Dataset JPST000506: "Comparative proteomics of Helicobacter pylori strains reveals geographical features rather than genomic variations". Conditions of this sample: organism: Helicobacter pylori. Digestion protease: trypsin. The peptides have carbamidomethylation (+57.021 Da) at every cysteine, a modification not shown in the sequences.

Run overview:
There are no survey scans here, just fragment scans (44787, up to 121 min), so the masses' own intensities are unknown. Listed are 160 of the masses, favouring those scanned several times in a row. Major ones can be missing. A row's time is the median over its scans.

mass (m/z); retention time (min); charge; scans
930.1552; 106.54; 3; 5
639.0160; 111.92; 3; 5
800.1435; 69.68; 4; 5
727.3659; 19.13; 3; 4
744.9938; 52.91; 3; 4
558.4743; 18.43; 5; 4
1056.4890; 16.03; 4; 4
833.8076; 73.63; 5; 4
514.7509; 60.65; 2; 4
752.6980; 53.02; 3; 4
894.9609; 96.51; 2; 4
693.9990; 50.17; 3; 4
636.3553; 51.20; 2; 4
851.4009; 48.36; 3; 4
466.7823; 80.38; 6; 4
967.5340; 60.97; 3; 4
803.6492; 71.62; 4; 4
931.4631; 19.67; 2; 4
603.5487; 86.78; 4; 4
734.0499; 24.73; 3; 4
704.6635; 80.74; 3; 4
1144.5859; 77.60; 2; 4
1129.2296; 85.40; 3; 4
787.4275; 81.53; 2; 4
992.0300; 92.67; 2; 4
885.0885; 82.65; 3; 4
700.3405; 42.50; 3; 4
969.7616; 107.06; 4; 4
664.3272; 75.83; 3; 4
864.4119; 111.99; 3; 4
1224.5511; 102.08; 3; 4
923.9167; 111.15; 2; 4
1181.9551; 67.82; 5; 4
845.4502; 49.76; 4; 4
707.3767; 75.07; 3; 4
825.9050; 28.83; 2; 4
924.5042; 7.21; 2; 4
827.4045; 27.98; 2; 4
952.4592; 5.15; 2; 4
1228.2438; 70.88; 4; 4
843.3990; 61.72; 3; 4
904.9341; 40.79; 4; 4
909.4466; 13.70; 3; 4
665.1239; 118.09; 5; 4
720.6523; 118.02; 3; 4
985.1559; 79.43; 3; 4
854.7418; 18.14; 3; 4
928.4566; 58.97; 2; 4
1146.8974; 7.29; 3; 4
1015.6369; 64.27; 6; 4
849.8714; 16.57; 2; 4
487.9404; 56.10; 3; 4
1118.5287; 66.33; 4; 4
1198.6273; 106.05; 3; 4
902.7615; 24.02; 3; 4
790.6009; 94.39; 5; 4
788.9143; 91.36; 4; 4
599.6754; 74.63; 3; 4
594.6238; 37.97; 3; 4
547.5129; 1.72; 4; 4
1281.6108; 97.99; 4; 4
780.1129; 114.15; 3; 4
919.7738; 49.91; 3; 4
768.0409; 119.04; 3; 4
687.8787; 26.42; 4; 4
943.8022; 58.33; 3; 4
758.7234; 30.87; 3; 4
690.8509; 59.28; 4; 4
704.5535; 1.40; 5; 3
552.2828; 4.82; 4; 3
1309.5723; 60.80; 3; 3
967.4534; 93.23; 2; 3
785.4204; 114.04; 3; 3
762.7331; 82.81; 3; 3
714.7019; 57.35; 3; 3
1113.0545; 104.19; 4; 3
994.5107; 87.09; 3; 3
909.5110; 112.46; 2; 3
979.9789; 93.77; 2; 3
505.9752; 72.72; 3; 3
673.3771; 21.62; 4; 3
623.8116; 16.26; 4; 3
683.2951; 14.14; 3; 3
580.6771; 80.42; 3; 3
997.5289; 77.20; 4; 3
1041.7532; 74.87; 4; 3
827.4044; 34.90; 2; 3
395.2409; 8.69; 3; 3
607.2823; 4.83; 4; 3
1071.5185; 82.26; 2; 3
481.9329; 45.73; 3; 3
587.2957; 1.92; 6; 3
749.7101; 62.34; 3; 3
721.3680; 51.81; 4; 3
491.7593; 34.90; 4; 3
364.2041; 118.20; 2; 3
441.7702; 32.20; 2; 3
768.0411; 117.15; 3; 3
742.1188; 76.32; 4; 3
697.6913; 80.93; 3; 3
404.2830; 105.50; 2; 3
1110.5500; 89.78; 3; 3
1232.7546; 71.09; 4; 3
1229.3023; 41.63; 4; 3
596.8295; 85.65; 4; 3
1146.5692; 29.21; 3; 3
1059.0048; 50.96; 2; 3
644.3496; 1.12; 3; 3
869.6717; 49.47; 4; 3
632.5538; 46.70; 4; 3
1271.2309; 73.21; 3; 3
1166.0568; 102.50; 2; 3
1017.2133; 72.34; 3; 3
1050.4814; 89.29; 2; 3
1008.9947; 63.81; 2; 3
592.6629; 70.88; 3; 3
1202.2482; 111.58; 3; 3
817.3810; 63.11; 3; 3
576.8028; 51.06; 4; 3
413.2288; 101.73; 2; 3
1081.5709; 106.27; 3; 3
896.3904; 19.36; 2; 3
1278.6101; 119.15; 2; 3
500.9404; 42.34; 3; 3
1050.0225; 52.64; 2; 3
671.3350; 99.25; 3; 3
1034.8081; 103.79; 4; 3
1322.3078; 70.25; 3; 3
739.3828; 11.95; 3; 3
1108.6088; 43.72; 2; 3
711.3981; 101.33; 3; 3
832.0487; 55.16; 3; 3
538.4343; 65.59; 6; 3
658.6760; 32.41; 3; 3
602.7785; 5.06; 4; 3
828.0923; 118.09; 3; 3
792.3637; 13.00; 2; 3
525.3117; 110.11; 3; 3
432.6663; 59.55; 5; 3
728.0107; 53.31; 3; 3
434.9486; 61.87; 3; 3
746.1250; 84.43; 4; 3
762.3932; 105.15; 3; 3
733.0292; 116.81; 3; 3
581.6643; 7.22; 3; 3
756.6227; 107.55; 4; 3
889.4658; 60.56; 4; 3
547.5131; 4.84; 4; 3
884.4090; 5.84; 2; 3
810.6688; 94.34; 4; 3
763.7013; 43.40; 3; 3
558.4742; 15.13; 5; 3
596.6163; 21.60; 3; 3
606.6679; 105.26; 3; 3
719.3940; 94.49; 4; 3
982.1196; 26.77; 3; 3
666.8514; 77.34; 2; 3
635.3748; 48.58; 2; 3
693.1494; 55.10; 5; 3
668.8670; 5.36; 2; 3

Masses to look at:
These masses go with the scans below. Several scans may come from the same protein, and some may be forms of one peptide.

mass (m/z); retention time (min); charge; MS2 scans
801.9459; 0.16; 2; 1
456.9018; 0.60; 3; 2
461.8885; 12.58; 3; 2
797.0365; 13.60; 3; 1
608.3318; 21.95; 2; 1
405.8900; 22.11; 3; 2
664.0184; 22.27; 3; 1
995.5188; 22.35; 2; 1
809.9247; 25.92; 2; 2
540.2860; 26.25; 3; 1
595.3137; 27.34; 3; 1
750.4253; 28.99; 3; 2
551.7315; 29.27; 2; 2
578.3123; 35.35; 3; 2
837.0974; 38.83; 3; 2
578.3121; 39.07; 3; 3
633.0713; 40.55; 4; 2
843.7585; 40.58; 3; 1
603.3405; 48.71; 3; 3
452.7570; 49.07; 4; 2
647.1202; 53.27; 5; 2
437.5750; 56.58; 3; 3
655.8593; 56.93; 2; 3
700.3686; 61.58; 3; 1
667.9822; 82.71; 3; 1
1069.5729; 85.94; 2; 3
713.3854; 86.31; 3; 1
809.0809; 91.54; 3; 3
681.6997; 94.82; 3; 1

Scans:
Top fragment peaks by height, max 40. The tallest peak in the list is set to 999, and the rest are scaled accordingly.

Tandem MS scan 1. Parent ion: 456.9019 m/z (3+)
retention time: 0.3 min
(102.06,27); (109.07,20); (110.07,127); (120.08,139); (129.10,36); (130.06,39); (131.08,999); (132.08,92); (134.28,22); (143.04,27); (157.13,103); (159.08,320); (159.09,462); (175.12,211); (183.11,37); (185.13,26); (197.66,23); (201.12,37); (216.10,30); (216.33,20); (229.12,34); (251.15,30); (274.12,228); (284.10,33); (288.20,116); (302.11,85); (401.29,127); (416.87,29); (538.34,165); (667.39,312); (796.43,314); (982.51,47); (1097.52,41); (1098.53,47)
Matched peaks:
- y1 +R, 175.12
- y2 +L, 288.20
- y3 +L, 401.29
- y4 +H, 538.34
- y5 +E, 667.39
- y6 +E, 796.43
- y7 +W, 982.51
- b2 +SA, 159.08
- a2, 131.08
- internal AL-CO, 157.13
- internal AL, 185.13
- internal LD-CO, 201.12
- internal LD, 229.12
- internal HL, 251.15
- internal DW-CO, 274.12
- internal DW, 302.11
- E immonium, 102.06
- H immonium, 110.07
- W immonium, 159.09
- a2 isotope, 132.08
Leading candidate: SALDWEEHLLR - 99%
From: UDP-glucose 4-epimerase (AM496_02940, A0ABD4B601)

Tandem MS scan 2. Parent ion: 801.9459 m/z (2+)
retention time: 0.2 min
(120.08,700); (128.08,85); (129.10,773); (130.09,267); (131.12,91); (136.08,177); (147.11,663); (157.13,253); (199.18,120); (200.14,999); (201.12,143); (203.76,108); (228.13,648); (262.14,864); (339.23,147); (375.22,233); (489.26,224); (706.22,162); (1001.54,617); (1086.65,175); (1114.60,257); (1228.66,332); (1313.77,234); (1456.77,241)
Matched peaks:
- y1 +K, 147.11
- y2 +D, 262.14
- y3 +I, 375.22
- y4 +N, 489.26
- b9, 1001.54
- b10 +I, 1114.60
- b11 +N, 1228.66
- b13 +ID, 1456.77
- y1-H2O, 129.10
- y1-NH3, 130.09
- a2, 157.13
- internal IN-CO, 200.14
- internal IN, 228.13
- F immonium, 120.08
Leading candidate: ALFLDRDGIINIDK - 90%
From: D,D-heptose 1,7-bisphosphate phosphatase (BB468_04030, A0AB36S0G6)

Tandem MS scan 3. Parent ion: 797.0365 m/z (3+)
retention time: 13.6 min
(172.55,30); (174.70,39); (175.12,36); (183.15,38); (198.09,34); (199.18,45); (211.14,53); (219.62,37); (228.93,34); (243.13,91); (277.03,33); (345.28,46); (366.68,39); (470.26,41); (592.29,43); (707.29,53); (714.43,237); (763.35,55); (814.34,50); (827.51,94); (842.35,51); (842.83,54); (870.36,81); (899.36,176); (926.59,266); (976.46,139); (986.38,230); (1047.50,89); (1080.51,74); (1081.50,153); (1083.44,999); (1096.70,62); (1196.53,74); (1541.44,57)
Matched peaks:
- y1 +R, 175.12
- y7, 842.35
- y8 +G, 899.36
- y9 +S, 986.38
- y10 +P, 1083.44
- y11 +L, 1196.53
- b5, 592.29
- b6 +D, 707.29
- b7 +Y, 870.36
- b9 +PI, 1080.51
- internal PI-CO, 183.15
- internal PI, 211.14
Leading candidate: LYSNNDYPIILPSGSCTGMMR - 99%
From: (Fe-S)-binding protein (EC547_03730, A0AB37V004)

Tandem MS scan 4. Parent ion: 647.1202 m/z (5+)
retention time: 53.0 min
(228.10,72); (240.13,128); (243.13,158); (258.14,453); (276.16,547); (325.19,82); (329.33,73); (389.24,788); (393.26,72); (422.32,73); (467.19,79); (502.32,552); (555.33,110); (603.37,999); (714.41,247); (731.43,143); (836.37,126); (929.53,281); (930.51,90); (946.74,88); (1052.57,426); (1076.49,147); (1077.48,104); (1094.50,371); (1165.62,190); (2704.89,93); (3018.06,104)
Matched peaks:
- y2 +EK, 276.16
- y3 +L, 389.24
- y4 +L, 502.32
- y5 +T, 603.37
- y6 +Q, 731.43
- y9 +ASY, 1052.57
- b9, 1094.50
- y2-H2O, 258.14
- y6-NH3, 714.41
- b9-H2O, 1076.49
- b9-NH3, 1077.48
- internal LE, 243.13
- internal HVDD, 467.19
Leading candidate: DGTCIRDYIHVDDLANAHLASYQTLLEK - 90%
From: UDP-glucose 4-epimerase (AM496_02940, A0ABD4B601)

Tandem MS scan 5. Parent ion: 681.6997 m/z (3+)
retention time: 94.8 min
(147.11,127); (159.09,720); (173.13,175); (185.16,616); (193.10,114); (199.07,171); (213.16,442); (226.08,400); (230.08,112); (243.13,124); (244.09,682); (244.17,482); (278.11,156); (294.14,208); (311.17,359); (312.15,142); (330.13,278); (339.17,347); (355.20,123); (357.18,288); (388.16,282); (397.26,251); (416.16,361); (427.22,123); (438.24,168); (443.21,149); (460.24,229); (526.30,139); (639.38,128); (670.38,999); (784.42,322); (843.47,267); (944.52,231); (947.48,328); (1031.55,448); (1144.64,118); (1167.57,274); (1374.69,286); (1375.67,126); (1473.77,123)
Matched peaks:
- y1 +K, 147.11
- y3 +HL, 397.26
- y4 +E, 526.30
- y5 +L, 639.38
- y7 +GF, 843.47
- y8 +T, 944.52
- y9 +S, 1031.55
- y10 +L, 1144.64
- y12 +DD, 1374.69
- y13 +V, 1473.77
- b2 +EN, 244.09
- b3 +I, 357.18
- b2-H2O, 226.08
- b3-H2O, 339.17
- b4-H2O, 438.24
- internal VDD, 330.13
- internal IVDD, 443.21
Leading candidate: ENIVIVDDLSTGFLEHLK at M+1 - 95%
From: a variant or close relative of UDP-glucose 4-epimerase (AM496_02940, A0ABD4B601)

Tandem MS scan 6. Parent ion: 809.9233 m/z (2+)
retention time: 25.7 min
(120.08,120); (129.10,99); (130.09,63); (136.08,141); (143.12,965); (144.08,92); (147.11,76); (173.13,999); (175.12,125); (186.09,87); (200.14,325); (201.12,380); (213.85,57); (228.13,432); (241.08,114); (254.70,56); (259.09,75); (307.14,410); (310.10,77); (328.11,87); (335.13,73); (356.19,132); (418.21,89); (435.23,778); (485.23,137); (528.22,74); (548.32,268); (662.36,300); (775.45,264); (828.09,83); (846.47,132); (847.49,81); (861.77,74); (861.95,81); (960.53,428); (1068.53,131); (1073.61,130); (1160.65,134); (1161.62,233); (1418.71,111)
Matched peaks:
- y1 +R, 175.12
- y3 +PY, 435.23
- y4 +I, 548.32
- y5 +N, 662.36
- y6 +L, 775.45
- y7 +A, 846.47
- y8 +N, 960.53
- y9 +L, 1073.61
- y10 +S, 1160.65
- y12 +EE, 1418.71
- b2 +SI, 201.12
- y3-NH3, 418.21
- b5-H2O, 528.22
- a2, 173.13
- internal NA, 186.09
- internal LN-CO, 200.14
- internal LN, 228.13
- internal EE-H2O, 241.08
- internal EE, 259.09
- Y immonium, 136.08
Leading candidate: SIEESLNALNIPYR - 99%
From: DNA 3'-5' helicase (uvrD, A0A7K1NZJ7)

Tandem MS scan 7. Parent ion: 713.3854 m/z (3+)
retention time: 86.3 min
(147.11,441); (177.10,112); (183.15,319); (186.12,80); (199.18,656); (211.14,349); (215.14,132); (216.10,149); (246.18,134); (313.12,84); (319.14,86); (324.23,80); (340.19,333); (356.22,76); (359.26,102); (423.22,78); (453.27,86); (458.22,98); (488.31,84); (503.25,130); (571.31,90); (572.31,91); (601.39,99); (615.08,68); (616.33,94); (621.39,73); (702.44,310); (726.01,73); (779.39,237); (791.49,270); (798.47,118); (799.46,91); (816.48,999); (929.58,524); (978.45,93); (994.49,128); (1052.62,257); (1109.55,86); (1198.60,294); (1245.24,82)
Matched peaks:
- y1 +K, 147.11
- y2 +V, 246.18
- y3 +L, 359.26
- y4 +E, 488.31
- y5 +L, 601.39
- y6 +T, 702.44
- y7 +N, 816.48
- y8 +L, 929.58
- b2 +LP, 211.14
- b3 +L, 324.23
- b4 +E, 453.27
- b5 +Y, 616.33
- b6 +Y, 779.39
- b8 +TN, 994.49
- y7-H2O, 798.47
- y7-NH3, 799.46
- a2, 183.15
- internal TL, 215.14
- internal TN, 216.10
- internal PLE, 340.19
- internal LEL, 356.22
- internal NTLE, 458.22
- internal PLEY, 503.25
Leading candidate: LPLEYYTNNTLNTLELVK - 60%; or LPLEYYTNNTINTLELVK - 40%
From: UDP-glucose 4-epimerase (AM496_02940, A0ABD4B601)

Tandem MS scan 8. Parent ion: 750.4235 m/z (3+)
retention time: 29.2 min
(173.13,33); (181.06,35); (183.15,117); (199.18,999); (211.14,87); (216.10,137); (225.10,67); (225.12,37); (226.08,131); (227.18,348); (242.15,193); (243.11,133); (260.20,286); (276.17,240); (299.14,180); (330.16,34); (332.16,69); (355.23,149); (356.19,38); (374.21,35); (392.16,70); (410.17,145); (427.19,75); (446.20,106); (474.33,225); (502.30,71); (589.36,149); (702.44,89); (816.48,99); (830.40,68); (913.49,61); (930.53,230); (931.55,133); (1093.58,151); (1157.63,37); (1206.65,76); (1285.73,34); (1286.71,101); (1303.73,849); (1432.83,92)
Matched peaks:
- y2 +IK, 260.20
- y4 +TI, 474.33
- y5 +D, 589.36
- y6 +L, 702.44
- y7 +N, 816.48
- y8 +N, 930.53
- y9 +Y, 1093.58
- y11 +PL, 1303.73
- b2 +IL, 227.18
- b3 +Q, 355.23
- y8-NH3, 913.49
- y11-NH3, 1286.71
- a2, 199.18
- internal PL-CO, 183.15
- internal PL, 211.14
- internal NT, 216.10
- internal LQ, 242.15
- internal QN, 243.11
- internal FK, 276.17
- internal LDT, 330.16
- internal LQN, 356.19
- internal PLY, 374.21
- internal YNN, 392.16
- internal KPLY, 502.30
Leading candidate: ILQNTTFKPLYNNLDTIIK - 99%
From: a variant or close relative of UDP-glucose 4-epimerase (AM496_02940, A0ABD4B601)

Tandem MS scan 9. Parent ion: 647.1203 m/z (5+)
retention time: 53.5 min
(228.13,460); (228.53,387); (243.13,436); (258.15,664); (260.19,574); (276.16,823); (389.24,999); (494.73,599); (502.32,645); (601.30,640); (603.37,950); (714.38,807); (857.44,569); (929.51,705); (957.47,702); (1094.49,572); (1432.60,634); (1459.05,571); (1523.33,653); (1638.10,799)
The same precursor as scan 4. Recurring here: that scan's b9, y2, y3, y4 and y5.
Matched peaks:
- y2 +EK, 276.16
- y3 +L, 389.24
- y4 +L, 502.32
- y5 +T, 603.37
- b9, 1094.49
- y2-H2O, 258.15
- internal LE, 243.13
Leading candidate: DGTCIRDYIHVDDLANAHLASYQTLLEK - 60%
From: UDP-glucose 4-epimerase (AM496_02940, A0ABD4B601), if the peptide is right

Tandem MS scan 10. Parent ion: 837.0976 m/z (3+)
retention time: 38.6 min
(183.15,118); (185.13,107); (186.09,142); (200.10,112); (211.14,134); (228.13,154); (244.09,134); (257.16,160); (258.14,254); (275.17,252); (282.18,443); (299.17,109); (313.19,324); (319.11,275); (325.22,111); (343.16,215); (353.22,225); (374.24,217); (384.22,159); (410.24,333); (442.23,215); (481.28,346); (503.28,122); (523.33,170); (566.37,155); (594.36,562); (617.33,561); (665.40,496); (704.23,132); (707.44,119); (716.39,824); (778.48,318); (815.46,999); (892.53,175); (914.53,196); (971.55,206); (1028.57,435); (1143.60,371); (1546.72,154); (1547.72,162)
Matched peaks: -
Leading candidate: unassigned

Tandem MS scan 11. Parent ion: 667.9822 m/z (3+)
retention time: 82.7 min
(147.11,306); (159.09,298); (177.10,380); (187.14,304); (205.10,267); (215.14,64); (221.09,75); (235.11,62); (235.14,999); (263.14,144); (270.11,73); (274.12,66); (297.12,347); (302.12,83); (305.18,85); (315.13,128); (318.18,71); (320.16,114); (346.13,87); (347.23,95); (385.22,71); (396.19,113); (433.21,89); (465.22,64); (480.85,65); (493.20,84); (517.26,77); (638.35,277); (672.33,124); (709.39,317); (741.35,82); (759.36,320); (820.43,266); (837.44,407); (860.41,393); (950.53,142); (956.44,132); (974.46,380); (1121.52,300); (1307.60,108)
Matched peaks:
- y1 +K, 147.11
- y3 +HT, 385.22
- y6 +GTE, 672.33
- y7 +S, 759.36
- y8 +T, 860.41
- y9 +N, 974.46
- y10 +F, 1121.52
- y11 +W, 1307.60
- b2 +VY, 263.14
- b3 +G, 320.16
- y7-H2O, 741.35
- y9-H2O, 956.44
- a2, 235.14
- internal GF-CO, 177.10
- internal GF, 205.10
- internal YG, 221.09
- internal DW-CO, 274.12
- internal DW, 302.12
- internal GFL, 318.18
- internal GFLD, 433.21
- W immonium, 159.09
Leading candidate: VYGFLDWFNTSGTEHTK - 99%
From: Outer membrane beta-barrel protein (B0X56_08200, A0A1A9GTB0)

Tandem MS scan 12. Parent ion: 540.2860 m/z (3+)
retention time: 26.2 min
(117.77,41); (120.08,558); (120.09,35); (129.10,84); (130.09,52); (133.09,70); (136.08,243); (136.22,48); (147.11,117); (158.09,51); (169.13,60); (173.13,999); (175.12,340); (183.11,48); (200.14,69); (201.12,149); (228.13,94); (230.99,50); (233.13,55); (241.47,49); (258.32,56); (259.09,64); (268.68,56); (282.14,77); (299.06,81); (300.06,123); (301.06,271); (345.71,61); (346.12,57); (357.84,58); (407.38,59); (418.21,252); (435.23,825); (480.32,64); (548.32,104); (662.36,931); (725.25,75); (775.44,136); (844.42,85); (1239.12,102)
The same neutral mass as scan 6, in a different charge state. Shared peaks include scan 6's b2, y1, y3, y4, y5 and y6.
Matched peaks:
- y1 +R, 175.12
- y3 +PY, 435.23
- y4 +I, 548.32
- y5 +N, 662.36
- y6 +L, 775.44
- b2 +SI, 201.12
- b8, 844.42
- y1-NH3, 158.09
- y3-NH3, 418.21
- b2-H2O, 183.11
- a2, 173.13
- internal LN-CO, 200.14
- internal LN, 228.13
- internal EE, 259.09
- internal EES, 346.12
- Y immonium, 136.08
Leading candidate: SIEESLNALNIPYR - 90%
From: DNA 3'-5' helicase (uvrD, A0A7K1NZJ7)

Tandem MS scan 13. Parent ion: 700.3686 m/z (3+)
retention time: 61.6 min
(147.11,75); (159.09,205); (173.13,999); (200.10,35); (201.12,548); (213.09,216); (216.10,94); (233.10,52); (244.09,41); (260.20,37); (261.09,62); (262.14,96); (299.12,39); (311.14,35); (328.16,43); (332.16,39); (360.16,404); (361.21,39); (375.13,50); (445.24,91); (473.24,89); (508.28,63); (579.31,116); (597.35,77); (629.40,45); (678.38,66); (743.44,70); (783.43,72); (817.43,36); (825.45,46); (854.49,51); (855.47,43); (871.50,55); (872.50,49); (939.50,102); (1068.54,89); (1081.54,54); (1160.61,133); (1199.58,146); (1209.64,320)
Matched peaks:
- y1 +K, 147.11
- y2 +L, 260.20
- y7, 817.43
- y10 +PFV, 1160.61
- b8, 939.50
- W immonium, 159.09
Leading candidate: LAWQQAQIPFVGHTDFLK - 60%; or DTSMLKELLETYQRPFK - 10%
From: 4-hydroxythreonine-4-phosphate dehydrogenase (pdxA, A0A2A6U462), if the peptide is right

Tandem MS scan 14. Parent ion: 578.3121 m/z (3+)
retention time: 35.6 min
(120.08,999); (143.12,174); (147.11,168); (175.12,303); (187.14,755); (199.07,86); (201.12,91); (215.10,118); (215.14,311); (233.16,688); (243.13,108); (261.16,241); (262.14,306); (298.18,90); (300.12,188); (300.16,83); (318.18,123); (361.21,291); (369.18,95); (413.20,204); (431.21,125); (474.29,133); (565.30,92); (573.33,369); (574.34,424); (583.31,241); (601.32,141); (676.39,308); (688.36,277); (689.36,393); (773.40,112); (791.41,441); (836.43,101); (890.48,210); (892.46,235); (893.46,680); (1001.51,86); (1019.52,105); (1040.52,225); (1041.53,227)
Matched peaks:
- y1 +K, 147.11
- y2 +D, 262.14
- y3 +V, 361.21
- y4 +I, 474.29
- y6 +TT, 676.39
- y7 +D, 791.41
- y8 +V, 890.48
- y9 +E, 1019.52
- b2 +TL, 215.14
- b4 +ES, 431.21
- b6 +LG, 601.32
- y7-H2O, 773.40
- y9-H2O, 1001.51
- b4-H2O, 413.20
- b6-H2O, 583.31
- a2, 187.14
- internal GLE, 300.16
Leading candidate: TLESLGLEVDTTIVDK - 99%
From: NAD(P)H-dependent oxidoreductase (F7218_07480, A0A5M8VN75)

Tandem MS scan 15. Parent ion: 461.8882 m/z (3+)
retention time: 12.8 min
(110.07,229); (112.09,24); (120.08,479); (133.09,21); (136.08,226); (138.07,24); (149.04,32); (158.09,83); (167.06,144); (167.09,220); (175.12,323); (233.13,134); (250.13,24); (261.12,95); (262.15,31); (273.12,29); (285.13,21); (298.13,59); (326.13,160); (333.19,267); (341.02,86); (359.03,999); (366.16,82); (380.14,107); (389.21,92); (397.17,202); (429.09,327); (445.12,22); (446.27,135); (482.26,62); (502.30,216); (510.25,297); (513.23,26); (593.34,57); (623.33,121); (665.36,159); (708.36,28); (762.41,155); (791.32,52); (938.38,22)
Matched peaks:
- y1 +R, 175.12
- y2 +S, 262.15
- y3 +A, 333.19
- y3++, 167.09
- y4 +L, 446.27
- y5 +F, 593.34
- y6 +D, 708.36
- b3 +PMH, 366.16
- b4 +F, 513.23
- b6 +YD, 791.32
- b7 +F, 938.38
- y1-NH3, 158.09
- H immonium, 110.07
- R-NH3 immonium, 112.09
- F immonium, 120.08
- Y immonium, 136.08
Leading candidate: PMHFYDFLASR - 99%
From: (Fe-S)-binding protein (EC547_03730, A0AB37V004)

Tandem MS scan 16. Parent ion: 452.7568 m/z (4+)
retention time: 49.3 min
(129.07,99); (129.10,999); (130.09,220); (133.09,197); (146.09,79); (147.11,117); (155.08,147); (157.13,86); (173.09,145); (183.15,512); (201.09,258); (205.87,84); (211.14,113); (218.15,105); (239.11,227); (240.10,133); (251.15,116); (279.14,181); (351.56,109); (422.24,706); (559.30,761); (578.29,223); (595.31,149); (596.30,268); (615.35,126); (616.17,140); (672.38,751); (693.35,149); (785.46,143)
Matched peaks:
- y1 +K, 147.11
- y2 +A, 218.15
- y4 +FG, 422.24
- y5 +H, 559.30
- y6 +L, 672.38
- y7 +I, 785.46
- y1-H2O, 129.10
- y1-NH3, 130.09
- b2-H2O, 239.11
- b2-NH3, 240.10
- b5-H2O, 595.31
- b5-NH3, 596.30
- b6-NH3, 693.35
- internal GA, 129.07
- internal EA-CO, 173.09
- internal PI-CO, 183.15
- internal EA, 201.09
- internal PI, 211.14
- internal LH, 251.15
Leading candidate: QQLKDPIEAILHFGAK - 90%
From: UDP-glucose 4-epimerase (AM496_02940, A0ABD4B601)

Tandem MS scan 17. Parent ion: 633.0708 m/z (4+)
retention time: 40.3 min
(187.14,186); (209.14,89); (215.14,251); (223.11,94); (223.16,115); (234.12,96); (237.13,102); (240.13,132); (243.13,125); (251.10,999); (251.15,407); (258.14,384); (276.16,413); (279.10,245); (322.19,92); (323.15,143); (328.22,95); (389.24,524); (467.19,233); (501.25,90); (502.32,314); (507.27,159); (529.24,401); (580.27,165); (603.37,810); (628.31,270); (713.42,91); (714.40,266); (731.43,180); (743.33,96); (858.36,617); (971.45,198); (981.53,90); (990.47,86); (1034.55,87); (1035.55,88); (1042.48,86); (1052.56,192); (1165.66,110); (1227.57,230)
Against scan 4, the neutral mass is about 702.31 Da lighter. Shared peaks include that scan's y2, y3, y4, y5, y6 and y9.
Matched peaks:
- y2 +EK, 276.16
- y3 +L, 389.24
- y4 +L, 502.32
- y5 +T, 603.37
- y6 +Q, 731.43
- y8 +SY, 981.53
- y9 +A, 1052.56
- b2 +DY, 279.10
- b4 +IH, 529.24
- b5 +V, 628.31
- b6 +D, 743.33
- b7 +D, 858.36
- b8 +L, 971.45
- b9 +A, 1042.48
- b11 +NA, 1227.57
- y2-H2O, 258.14
- y6-H2O, 713.42
- y6-NH3, 714.40
- y9-H2O, 1034.55
- a2, 251.10
- a4, 501.25
- internal TL-CO, 187.14
- internal HV-CO, 209.14
- internal TL, 215.14
- internal IH-CO, 223.16
- internal HV, 237.13
- internal LE, 243.13
- internal IH, 251.15
- internal AHL, 322.19
- internal NAH, 323.15
- internal TLL, 328.22
- internal HVDD, 467.19
- y9-H2O isotope, 1035.55
Leading candidate: DYIHVDDLANAHLASYQTLLEK - 99%
From: UDP-glucose 4-epimerase (AM496_02940, A0ABD4B601)

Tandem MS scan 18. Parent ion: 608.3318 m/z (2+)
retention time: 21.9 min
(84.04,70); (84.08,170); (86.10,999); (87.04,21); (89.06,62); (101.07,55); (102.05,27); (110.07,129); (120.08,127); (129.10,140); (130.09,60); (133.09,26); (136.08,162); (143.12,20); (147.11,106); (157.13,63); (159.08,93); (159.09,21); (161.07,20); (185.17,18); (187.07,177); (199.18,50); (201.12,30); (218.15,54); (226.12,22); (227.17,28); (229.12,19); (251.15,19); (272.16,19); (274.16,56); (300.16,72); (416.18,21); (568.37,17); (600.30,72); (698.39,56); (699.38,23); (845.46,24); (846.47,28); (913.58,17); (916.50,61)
Matched peaks:
- y1 +K, 147.11
- y2 +A, 218.15
- y6, 698.39
- y7 +F, 845.46
- y8 +A, 916.50
- b2 +DA, 187.07
- b3 +L, 300.16
- y1-H2O, 129.10
- y1-NH3, 130.09
- y2-NH3, 201.12
- a2, 159.08
- a3, 272.16
- internal HL, 251.15
- internal FMH, 416.18
- K-NH3 immonium, 84.08
- L/I immonium, 86.10
- H immonium, 110.07
- F immonium, 120.08
Leading candidate: DALAFMHLVAK - 99%
From: DNA 3'-5' helicase (uvrD, A0A7K1NZJ7)

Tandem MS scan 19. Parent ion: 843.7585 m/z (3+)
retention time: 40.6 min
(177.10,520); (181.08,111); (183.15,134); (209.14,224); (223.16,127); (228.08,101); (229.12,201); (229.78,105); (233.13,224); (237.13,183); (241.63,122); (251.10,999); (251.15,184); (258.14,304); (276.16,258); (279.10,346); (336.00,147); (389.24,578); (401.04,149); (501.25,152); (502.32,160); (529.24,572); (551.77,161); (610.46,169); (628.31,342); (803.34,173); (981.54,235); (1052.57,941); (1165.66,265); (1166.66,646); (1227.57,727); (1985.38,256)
Same neutral mass as scan 17, in a different charge state and at about the same time. The peaks in common include scan 17's b4, b5, b11, y2, y3, y4, y8 and y9.
Matched peaks:
- y2 +EK, 276.16
- y3 +L, 389.24
- y4 +L, 502.32
- y8, 981.54
- y9 +A, 1052.57
- y10 +L, 1165.66
- b2 +DY, 279.10
- b4 +IH, 529.24
- b5 +V, 628.31
- b11, 1227.57
- y2-H2O, 258.14
- a2, 251.10
- a4, 501.25
- internal HV-CO, 209.14
- internal IH-CO, 223.16
- internal DL, 229.12
- internal HV, 237.13
- internal IH, 251.15
Leading candidate: DYIHVDDLANAHLASYQTLLEK - 90%
From: UDP-glucose 4-epimerase (AM496_02940, A0ABD4B601)

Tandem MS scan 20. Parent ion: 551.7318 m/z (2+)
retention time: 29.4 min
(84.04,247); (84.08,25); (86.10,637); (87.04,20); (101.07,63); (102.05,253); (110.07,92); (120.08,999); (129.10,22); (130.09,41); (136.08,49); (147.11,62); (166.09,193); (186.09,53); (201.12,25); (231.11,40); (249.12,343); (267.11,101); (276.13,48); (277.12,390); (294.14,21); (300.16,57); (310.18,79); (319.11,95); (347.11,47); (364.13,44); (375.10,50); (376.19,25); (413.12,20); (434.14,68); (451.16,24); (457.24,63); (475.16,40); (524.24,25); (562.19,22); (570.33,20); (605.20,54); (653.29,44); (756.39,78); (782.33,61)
Matched peaks: -
Leading candidate: unknown

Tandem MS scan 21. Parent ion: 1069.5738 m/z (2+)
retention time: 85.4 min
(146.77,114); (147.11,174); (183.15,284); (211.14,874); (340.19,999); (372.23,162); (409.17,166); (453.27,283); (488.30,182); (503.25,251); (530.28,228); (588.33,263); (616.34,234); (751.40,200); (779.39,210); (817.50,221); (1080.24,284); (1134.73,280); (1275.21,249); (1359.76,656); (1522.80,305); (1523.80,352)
Matched peaks:
- y1 +K, 147.11
- y4 +ELV, 488.30
- y12, 1359.76
- y13 +Y, 1522.80
- b2 +LP, 211.14
- b4 +LE, 453.27
- b5 +Y, 616.34
- b6 +Y, 779.39
- a2, 183.15
- a5, 588.33
- a6, 751.40
- internal PLE, 340.19
- internal PLEY, 503.25
- y13 isotope, 1523.80
Leading candidate: LPLEYYTNNTLNTLELVK - 55%; or LPLEYYTNNTINTLELVK - 35%
From: UDP-glucose 4-epimerase (AM496_02940, A0ABD4B601)

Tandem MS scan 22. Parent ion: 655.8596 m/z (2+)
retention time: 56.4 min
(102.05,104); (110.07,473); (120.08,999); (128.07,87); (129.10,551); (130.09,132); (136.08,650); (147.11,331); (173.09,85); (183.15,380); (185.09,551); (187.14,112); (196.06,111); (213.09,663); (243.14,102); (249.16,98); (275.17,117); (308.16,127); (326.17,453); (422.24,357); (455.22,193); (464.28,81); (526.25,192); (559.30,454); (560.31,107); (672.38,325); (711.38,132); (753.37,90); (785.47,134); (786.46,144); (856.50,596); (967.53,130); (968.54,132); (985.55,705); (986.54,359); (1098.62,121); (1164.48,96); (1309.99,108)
Relative to scan 16, this peptide measures about 497.29 Da lighter. Shared peaks include scan 16's y1, y4, y5, y6 and y7.
Matched peaks:
- y1 +K, 147.11
- y3 +GA, 275.17
- y4 +F, 422.24
- y5 +H, 559.30
- y6 +L, 672.38
- y7 +I, 785.47
- y8 +A, 856.50
- y9 +E, 985.55
- y10 +I, 1098.62
- b2 +DP, 213.09
- b3 +I, 326.17
- b4 +E, 455.22
- b5 +A, 526.25
- y1-H2O, 129.10
- y1-NH3, 130.09
- y9-H2O, 967.53
- b3-H2O, 308.16
- a2, 185.09
- internal IE, 243.14
- E immonium, 102.05
- H immonium, 110.07
- F immonium, 120.08
- y5 isotope, 560.31
- y9-H2O isotope, 968.54
- y9 isotope, 986.54
Leading candidate: DPIEAILHFGAK - 99%
From: UDP-glucose 4-epimerase (AM496_02940, A0ABD4B601)

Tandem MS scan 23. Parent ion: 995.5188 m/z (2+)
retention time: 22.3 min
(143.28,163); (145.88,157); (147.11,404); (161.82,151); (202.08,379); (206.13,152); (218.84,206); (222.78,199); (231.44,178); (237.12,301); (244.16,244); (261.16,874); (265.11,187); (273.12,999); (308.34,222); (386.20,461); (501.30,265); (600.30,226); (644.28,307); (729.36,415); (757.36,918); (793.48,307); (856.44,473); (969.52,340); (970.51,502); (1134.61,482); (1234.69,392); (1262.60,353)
Matched peaks:
- y1 +K, 147.11
- y2 +N, 261.16
- y10, 1134.61
- b2 +TY, 265.11
- b5 +QNH, 644.28
- b6 +L, 757.36
- b7 +V, 856.44
- b8 +L, 969.52
- a2, 237.12
Leading candidate: TYQNHLVLDGINFTLNK - 90%
From: Probable ABC transporter ATP-binding protein PEB1C (C2842_06050, A0AAN1MY97)

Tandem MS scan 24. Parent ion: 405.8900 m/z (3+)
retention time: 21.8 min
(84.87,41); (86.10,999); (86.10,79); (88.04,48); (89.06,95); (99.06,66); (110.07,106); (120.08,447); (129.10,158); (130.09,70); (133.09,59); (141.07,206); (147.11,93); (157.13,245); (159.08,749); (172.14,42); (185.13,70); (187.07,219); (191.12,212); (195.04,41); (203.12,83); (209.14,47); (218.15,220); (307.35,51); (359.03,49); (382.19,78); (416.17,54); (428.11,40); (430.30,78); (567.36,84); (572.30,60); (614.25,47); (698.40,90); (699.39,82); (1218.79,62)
Same neutral mass as scan 18, in a different charge state and at about the same time. Recurring here: that scan's b2, y1, y2 and y6.
Matched peaks:
- y1 +K, 147.11
- y2 +A, 218.15
- y4 +LV, 430.30
- y5 +H, 567.36
- y6 +M, 698.40
- b2 +DA, 187.07
- y1-H2O, 129.10
- y1-NH3, 130.09
- a1, 88.04
- a2, 159.08
- internal AL-CO, 157.13
- internal AL, 185.13
- internal MHL, 382.19
- internal FMH, 416.17
- L/I immonium, 86.10
- H immonium, 110.07
- F immonium, 120.08
Leading candidate: DALAFMHLVAK - 99%
From: DNA 3'-5' helicase (uvrD, A0A7K1NZJ7)

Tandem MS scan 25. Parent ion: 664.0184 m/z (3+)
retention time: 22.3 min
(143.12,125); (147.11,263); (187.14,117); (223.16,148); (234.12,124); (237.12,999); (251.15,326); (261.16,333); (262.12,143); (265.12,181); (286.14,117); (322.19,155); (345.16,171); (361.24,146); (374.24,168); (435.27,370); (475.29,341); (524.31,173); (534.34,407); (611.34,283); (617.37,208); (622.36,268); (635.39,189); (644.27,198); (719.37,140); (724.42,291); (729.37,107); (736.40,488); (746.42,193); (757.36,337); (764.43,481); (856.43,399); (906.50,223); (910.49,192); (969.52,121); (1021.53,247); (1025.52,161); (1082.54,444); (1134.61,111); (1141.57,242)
Same neutral mass as scan 23, in a different charge state and at about the same time. Shared peaks include scan 23's b2, b5, b6, b7, b8, y1, y2 and y10.
Matched peaks:
- y1 +K, 147.11
- y2 +N, 261.16
- y3 +L, 374.24
- y4 +T, 475.29
- y5 +F, 622.36
- y6 +N, 736.40
- y8 +GI, 906.50
- y9 +D, 1021.53
- y10 +L, 1134.61
- b2 +TY, 265.12
- b5 +QNH, 644.27
- b6 +L, 757.36
- b7 +V, 856.43
- b8 +L, 969.52
- b10 +DG, 1141.57
- y6-NH3, 719.37
- a2, 237.12
- a6, 729.37
- internal HL-CO, 223.16
- internal NF-CO, 234.12
- internal HL, 251.15
- internal NF, 262.12
- internal LDG, 286.14
Leading candidate: TYQNHLVLDGINFTLNK - 99%
From: Probable ABC transporter ATP-binding protein PEB1C (C2842_06050, A0AAN1MY97)

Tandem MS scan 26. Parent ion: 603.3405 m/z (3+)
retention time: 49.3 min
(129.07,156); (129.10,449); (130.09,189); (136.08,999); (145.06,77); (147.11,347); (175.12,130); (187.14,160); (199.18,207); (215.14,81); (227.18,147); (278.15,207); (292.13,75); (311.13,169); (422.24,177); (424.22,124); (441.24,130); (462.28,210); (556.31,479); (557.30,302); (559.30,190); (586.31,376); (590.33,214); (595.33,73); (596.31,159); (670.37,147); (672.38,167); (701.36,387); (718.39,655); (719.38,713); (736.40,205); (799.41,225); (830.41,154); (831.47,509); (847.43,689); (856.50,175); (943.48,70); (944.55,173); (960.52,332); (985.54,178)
Same neutral mass as scan 16, in a different charge state and at about the same time. Recurring here: that scan's y1, y4, y5 and y6.
Matched peaks:
- y1 +K, 147.11
- y4 +FGA, 422.24
- y5 +H, 559.30
- y6 +L, 672.38
- y8 +AI, 856.50
- y9 +E, 985.54
- y1-H2O, 129.10
- y1-NH3, 130.09
- b5-H2O, 595.33
- b5-NH3, 596.31
Leading candidate: QQLKDPIEAILHFGAK - 90%
From: UDP-glucose 4-epimerase (AM496_02940, A0ABD4B601)

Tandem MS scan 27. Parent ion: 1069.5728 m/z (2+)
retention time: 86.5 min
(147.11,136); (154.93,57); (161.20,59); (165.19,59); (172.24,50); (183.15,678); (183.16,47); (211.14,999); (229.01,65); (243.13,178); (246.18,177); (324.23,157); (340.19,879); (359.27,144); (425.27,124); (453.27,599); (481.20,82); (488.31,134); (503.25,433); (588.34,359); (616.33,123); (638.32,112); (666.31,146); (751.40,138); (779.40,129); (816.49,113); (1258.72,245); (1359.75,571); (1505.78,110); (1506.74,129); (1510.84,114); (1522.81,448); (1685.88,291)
Matched peaks:
- y1 +K, 147.11
- y2 +V, 246.18
- y3 +L, 359.27
- y4 +E, 488.31
- y7 +NTL, 816.49
- y11, 1258.72
- y12 +T, 1359.75
- y13 +Y, 1522.81
- y14 +Y, 1685.88
- b2 +LP, 211.14
- b3 +L, 324.23
- b4 +E, 453.27
- b5 +Y, 616.33
- b6 +Y, 779.40
- y13-NH3, 1505.78
- a2, 183.15
- a4, 425.27
- a5, 588.34
- a6, 751.40
- internal LE, 243.13
- internal PLE, 340.19
- internal PLEY, 503.25
- internal PLEYY, 666.31
Leading candidate: LPLEYYTNNTLNTLELVK - 60%; or LPLEYYTNNTINTLELVK - 40%
From: UDP-glucose 4-epimerase (AM496_02940, A0ABD4B601)

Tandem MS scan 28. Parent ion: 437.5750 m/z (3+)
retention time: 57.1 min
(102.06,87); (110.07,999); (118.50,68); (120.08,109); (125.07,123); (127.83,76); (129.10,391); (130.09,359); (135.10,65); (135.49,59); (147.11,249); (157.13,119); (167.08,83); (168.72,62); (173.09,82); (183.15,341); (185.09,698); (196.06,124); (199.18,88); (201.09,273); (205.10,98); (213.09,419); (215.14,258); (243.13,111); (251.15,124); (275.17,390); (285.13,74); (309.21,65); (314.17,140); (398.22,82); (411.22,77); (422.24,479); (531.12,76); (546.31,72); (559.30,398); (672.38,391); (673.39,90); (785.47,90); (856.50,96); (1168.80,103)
Same neutral mass as scan 22, at another charge. Recurring here: scan 22's b2, y1, y3, y4, y5, y6, y7 and y8.
Matched peaks:
- y1 +K, 147.11
- y3 +GA, 275.17
- y4 +F, 422.24
- y5 +H, 559.30
- y6 +L, 672.38
- y7 +I, 785.47
- y8 +A, 856.50
- b2 +DP, 213.09
- y1-H2O, 129.10
- y1-NH3, 130.09
- a2, 185.09
- internal EA-CO, 173.09
- internal EA, 201.09
- internal FG, 205.10
- internal IE-CO, 215.14
- internal IE, 243.13
- internal LH, 251.15
- internal HF, 285.13
- internal IEA, 314.17
- internal LHF, 398.22
- internal PIEA, 411.22
- E immonium, 102.06
- H immonium, 110.07
- F immonium, 120.08
Leading candidate: DPIEAILHFGAK - 99%
From: UDP-glucose 4-epimerase (AM496_02940, A0ABD4B601)

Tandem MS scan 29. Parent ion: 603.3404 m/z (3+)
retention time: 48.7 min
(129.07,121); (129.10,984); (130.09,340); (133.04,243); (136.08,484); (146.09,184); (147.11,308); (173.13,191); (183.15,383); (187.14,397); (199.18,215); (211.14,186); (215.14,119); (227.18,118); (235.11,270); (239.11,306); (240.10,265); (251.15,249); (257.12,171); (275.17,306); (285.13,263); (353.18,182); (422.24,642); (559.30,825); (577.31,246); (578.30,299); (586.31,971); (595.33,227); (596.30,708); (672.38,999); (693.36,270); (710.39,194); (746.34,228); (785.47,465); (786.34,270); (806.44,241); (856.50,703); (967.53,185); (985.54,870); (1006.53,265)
Same precursor as scan 26. The peaks in common include that scan's y1, y4, y5, y6, y8 and y9.
Matched peaks:
- y1 +K, 147.11
- y3 +GA, 275.17
- y4 +F, 422.24
- y5 +H, 559.30
- y6 +L, 672.38
- y7 +I, 785.47
- y8 +A, 856.50
- y9 +E, 985.54
- b2 +QQ, 257.12
- b6, 710.39
- y1-H2O, 129.10
- y1-NH3, 130.09
- y9-H2O, 967.53
- b2-H2O, 239.11
- b2-NH3, 240.10
- b3-NH3, 353.18
- b5-H2O, 595.33
- b5-NH3, 596.30
- b6-NH3, 693.36
- b7-NH3, 806.44
- b9-NH3, 1006.53
- internal GA, 129.07
- internal PI-CO, 183.15
- internal IL-CO, 199.18
- internal PI, 211.14
- internal IL, 227.18
- internal LH, 251.15
- internal HF, 285.13
Leading candidate: QQLKDPIEAILHFGAK - 99%
From: UDP-glucose 4-epimerase (AM496_02940, A0ABD4B601)

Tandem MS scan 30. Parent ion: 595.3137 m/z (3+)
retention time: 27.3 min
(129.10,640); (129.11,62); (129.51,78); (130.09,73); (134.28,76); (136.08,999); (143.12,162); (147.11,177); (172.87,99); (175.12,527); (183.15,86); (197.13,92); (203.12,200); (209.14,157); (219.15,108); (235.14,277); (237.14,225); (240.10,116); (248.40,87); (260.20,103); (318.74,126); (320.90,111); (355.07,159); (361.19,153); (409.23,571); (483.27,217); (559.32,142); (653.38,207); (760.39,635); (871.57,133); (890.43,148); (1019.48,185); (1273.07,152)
Matched peaks:
- y1 +R, 175.12
- y3 +PH, 409.23
- y6 +GFF, 760.39
- b2 +HV, 237.14
- b4 +FV, 483.27
- b6 +IG, 653.38
- a2, 209.14
Leading candidate: HVFVIGLEEGFFPHR - 90%
From: DNA 3'-5' helicase (uvrD, A0A7K1NZJ7)

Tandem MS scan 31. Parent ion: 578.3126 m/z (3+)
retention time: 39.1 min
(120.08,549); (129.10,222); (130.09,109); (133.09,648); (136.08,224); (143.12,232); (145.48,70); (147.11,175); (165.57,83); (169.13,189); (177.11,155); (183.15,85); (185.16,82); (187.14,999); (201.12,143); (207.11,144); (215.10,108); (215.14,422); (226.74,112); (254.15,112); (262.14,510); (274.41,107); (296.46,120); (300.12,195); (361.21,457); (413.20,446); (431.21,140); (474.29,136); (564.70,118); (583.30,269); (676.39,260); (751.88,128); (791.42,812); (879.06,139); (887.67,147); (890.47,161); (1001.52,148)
Same precursor as scan 14, but 3 min later. The peaks in common include scan 14's b4, y1, y2, y3, y4, y6, y7 and y8.
Matched peaks:
- y1 +K, 147.11
- y2 +D, 262.14
- y3 +V, 361.21
- y4 +I, 474.29
- y6 +TT, 676.39
- y7 +D, 791.42
- y8 +V, 890.47
- b2 +TL, 215.14
- b4 +ES, 431.21
- y1-H2O, 129.10
- y1-NH3, 130.09
- y9-H2O, 1001.52
- b4-H2O, 413.20
- b6-H2O, 583.30
- a2, 187.14
- internal SL, 201.12
- internal VD, 215.10
Leading candidate: TLESLGLEVDTTIVDK - 99%
From: NAD(P)H-dependent oxidoreductase (F7218_07480, A0A5M8VN75)

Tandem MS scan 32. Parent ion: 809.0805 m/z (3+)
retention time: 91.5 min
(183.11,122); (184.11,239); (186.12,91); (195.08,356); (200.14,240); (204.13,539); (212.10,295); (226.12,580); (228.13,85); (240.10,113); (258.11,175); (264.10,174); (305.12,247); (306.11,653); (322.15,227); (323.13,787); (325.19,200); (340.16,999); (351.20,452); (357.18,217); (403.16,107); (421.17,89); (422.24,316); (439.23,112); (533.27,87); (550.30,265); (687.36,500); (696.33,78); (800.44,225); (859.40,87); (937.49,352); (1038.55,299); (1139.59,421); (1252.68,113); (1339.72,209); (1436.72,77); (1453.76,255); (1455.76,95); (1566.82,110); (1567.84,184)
Matched peaks:
- y2 +GK, 204.13
- y3 +F, 351.20
- y4 +A, 422.24
- y5 +Q, 550.30
- y6 +H, 687.36
- y7 +L, 800.44
- y8 +H, 937.49
- y9 +T, 1038.55
- y10 +T, 1139.59
- y11 +L, 1252.68
- y12 +S, 1339.72
- y13 +N, 1453.76
- y14 +L, 1566.82
- b2 +NP, 212.10
- b3 +Q, 340.16
- b4 +V, 439.23
- b6 +EQ, 696.33
- b7 +Y, 859.40
- y2-H2O, 186.12
- y5-NH3, 533.27
- y13-NH3, 1436.72
- b2-NH3, 195.08
- b3-H2O, 322.15
- b3-NH3, 323.13
- a2, 184.11
- internal QV-CO, 200.14
- internal PQ, 226.12
- internal QV, 228.13
- internal EQ-H2O, 240.10
- internal EQ, 258.11
- internal PQV, 325.19
- internal QVE, 357.18
- internal EQY-H2O, 403.16
- internal EQY, 421.17
- y14 isotope, 1567.84
Leading candidate: NPQVEQYLNSLTTHLHQAFGK - 99%
From: NAD(P)H-dependent oxidoreductase (F7218_07480, A0A5M8VN75)

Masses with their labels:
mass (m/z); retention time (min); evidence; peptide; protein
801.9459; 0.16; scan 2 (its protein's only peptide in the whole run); ALFLDRDGIINIDK; D,D-heptose 1,7-bisphosphate phosphatase (A0AB36S0G6) (rests on one peptide)
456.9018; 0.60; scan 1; SALDWEEHLLR; UDP-glucose 4-epimerase (A0ABD4B601)
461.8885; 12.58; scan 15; PMHFYDFLASR; (Fe-S)-binding protein (A0AB37V004)
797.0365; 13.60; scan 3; LYSNNDYPIILPSGSCTGMMR; (Fe-S)-binding protein (A0AB37V004)
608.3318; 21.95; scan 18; DALAFMHLVAK; uvrD
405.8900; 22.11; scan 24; DALAFMHLVAK; uvrD
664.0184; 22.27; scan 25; TYQNHLVLDGINFTLNK; Probable ABC transporter ATP-binding protein PEB1C (A0AAN1MY97)
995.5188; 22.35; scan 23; TYQNHLVLDGINFTLNK; Probable ABC transporter ATP-binding protein PEB1C (A0AAN1MY97)
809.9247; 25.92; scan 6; SIEESLNALNIPYR; uvrD
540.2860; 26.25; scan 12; SIEESLNALNIPYR; uvrD
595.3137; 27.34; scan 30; HVFVIGLEEGFFPHR; uvrD
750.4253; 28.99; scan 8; ILQNTTFKPLYNNLDTIIK; a variant or close relative of UDP-glucose 4-epimerase (A0ABD4B601)
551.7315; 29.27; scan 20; unlabelled; -
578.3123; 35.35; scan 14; TLESLGLEVDTTIVDK; NAD(P)H-dependent oxidoreductase (A0A5M8VN75)
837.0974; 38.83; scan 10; unlabelled; -
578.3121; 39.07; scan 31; TLESLGLEVDTTIVDK; NAD(P)H-dependent oxidoreductase (A0A5M8VN75)
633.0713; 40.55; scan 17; DYIHVDDLANAHLASYQTLLEK; UDP-glucose 4-epimerase (A0ABD4B601)
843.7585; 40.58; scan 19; DYIHVDDLANAHLASYQTLLEK; UDP-glucose 4-epimerase (A0ABD4B601)
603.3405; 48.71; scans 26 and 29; QQLKDPIEAILHFGAK; UDP-glucose 4-epimerase (A0ABD4B601)
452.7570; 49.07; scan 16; QQLKDPIEAILHFGAK; UDP-glucose 4-epimerase (A0ABD4B601)
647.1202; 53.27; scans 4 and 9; DGTCIRDYIHVDDLANAHLASYQTLLEK; UDP-glucose 4-epimerase (A0ABD4B601)
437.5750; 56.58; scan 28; DPIEAILHFGAK; UDP-glucose 4-epimerase (A0ABD4B601)
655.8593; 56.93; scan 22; DPIEAILHFGAK; UDP-glucose 4-epimerase (A0ABD4B601)
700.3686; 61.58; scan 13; LAWQQAQIPFVGHTDFLK (uncertain); pdxA, if the peptide is right
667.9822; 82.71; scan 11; VYGFLDWFNTSGTEHTK; Outer membrane beta-barrel protein (A0A1A9GTB0)
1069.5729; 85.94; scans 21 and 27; LPLEYYTNNTLNTLELVK (I or L uncertain); UDP-glucose 4-epimerase (A0ABD4B601)
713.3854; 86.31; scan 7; LPLEYYTNNTLNTLELVK (I or L uncertain); UDP-glucose 4-epimerase (A0ABD4B601)
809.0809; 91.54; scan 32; NPQVEQYLNSLTTHLHQAFGK; NAD(P)H-dependent oxidoreductase (A0A5M8VN75)
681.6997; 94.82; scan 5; ENIVIVDDLSTGFLEHLK at M+1; a variant or close relative of UDP-glucose 4-epimerase (A0ABD4B601)

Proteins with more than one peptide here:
- Scans 1, 4, 5, 7, 8, 16, 17, 19, 21, 22, 26, 27, 28 and 29: 8 peptides of UDP-glucose 4-epimerase (AM496_02940, A0ABD4B601) or of its close relatives. Scan 9 may belong here too.
- Scans 3 and 15: 2 peptides of (Fe-S)-binding protein (EC547_03730, A0AB37V004). These scans cover residues 65-85 and 229-239 of its 242 residues.
- Scans 6, 12, 18, 24 and 30: 3 peptides of DNA 3'-5' helicase (uvrD, A0A7K1NZJ7). These scans cover residues 347-360, 375-385 and 545-559 of its 682 residues.
- Scans 14, 31 and 32: 2 peptides of NAD(P)H-dependent oxidoreductase (F7218_07480, A0A5M8VN75). These scans cover residues 31-46 and 174-194 of its 194 residues.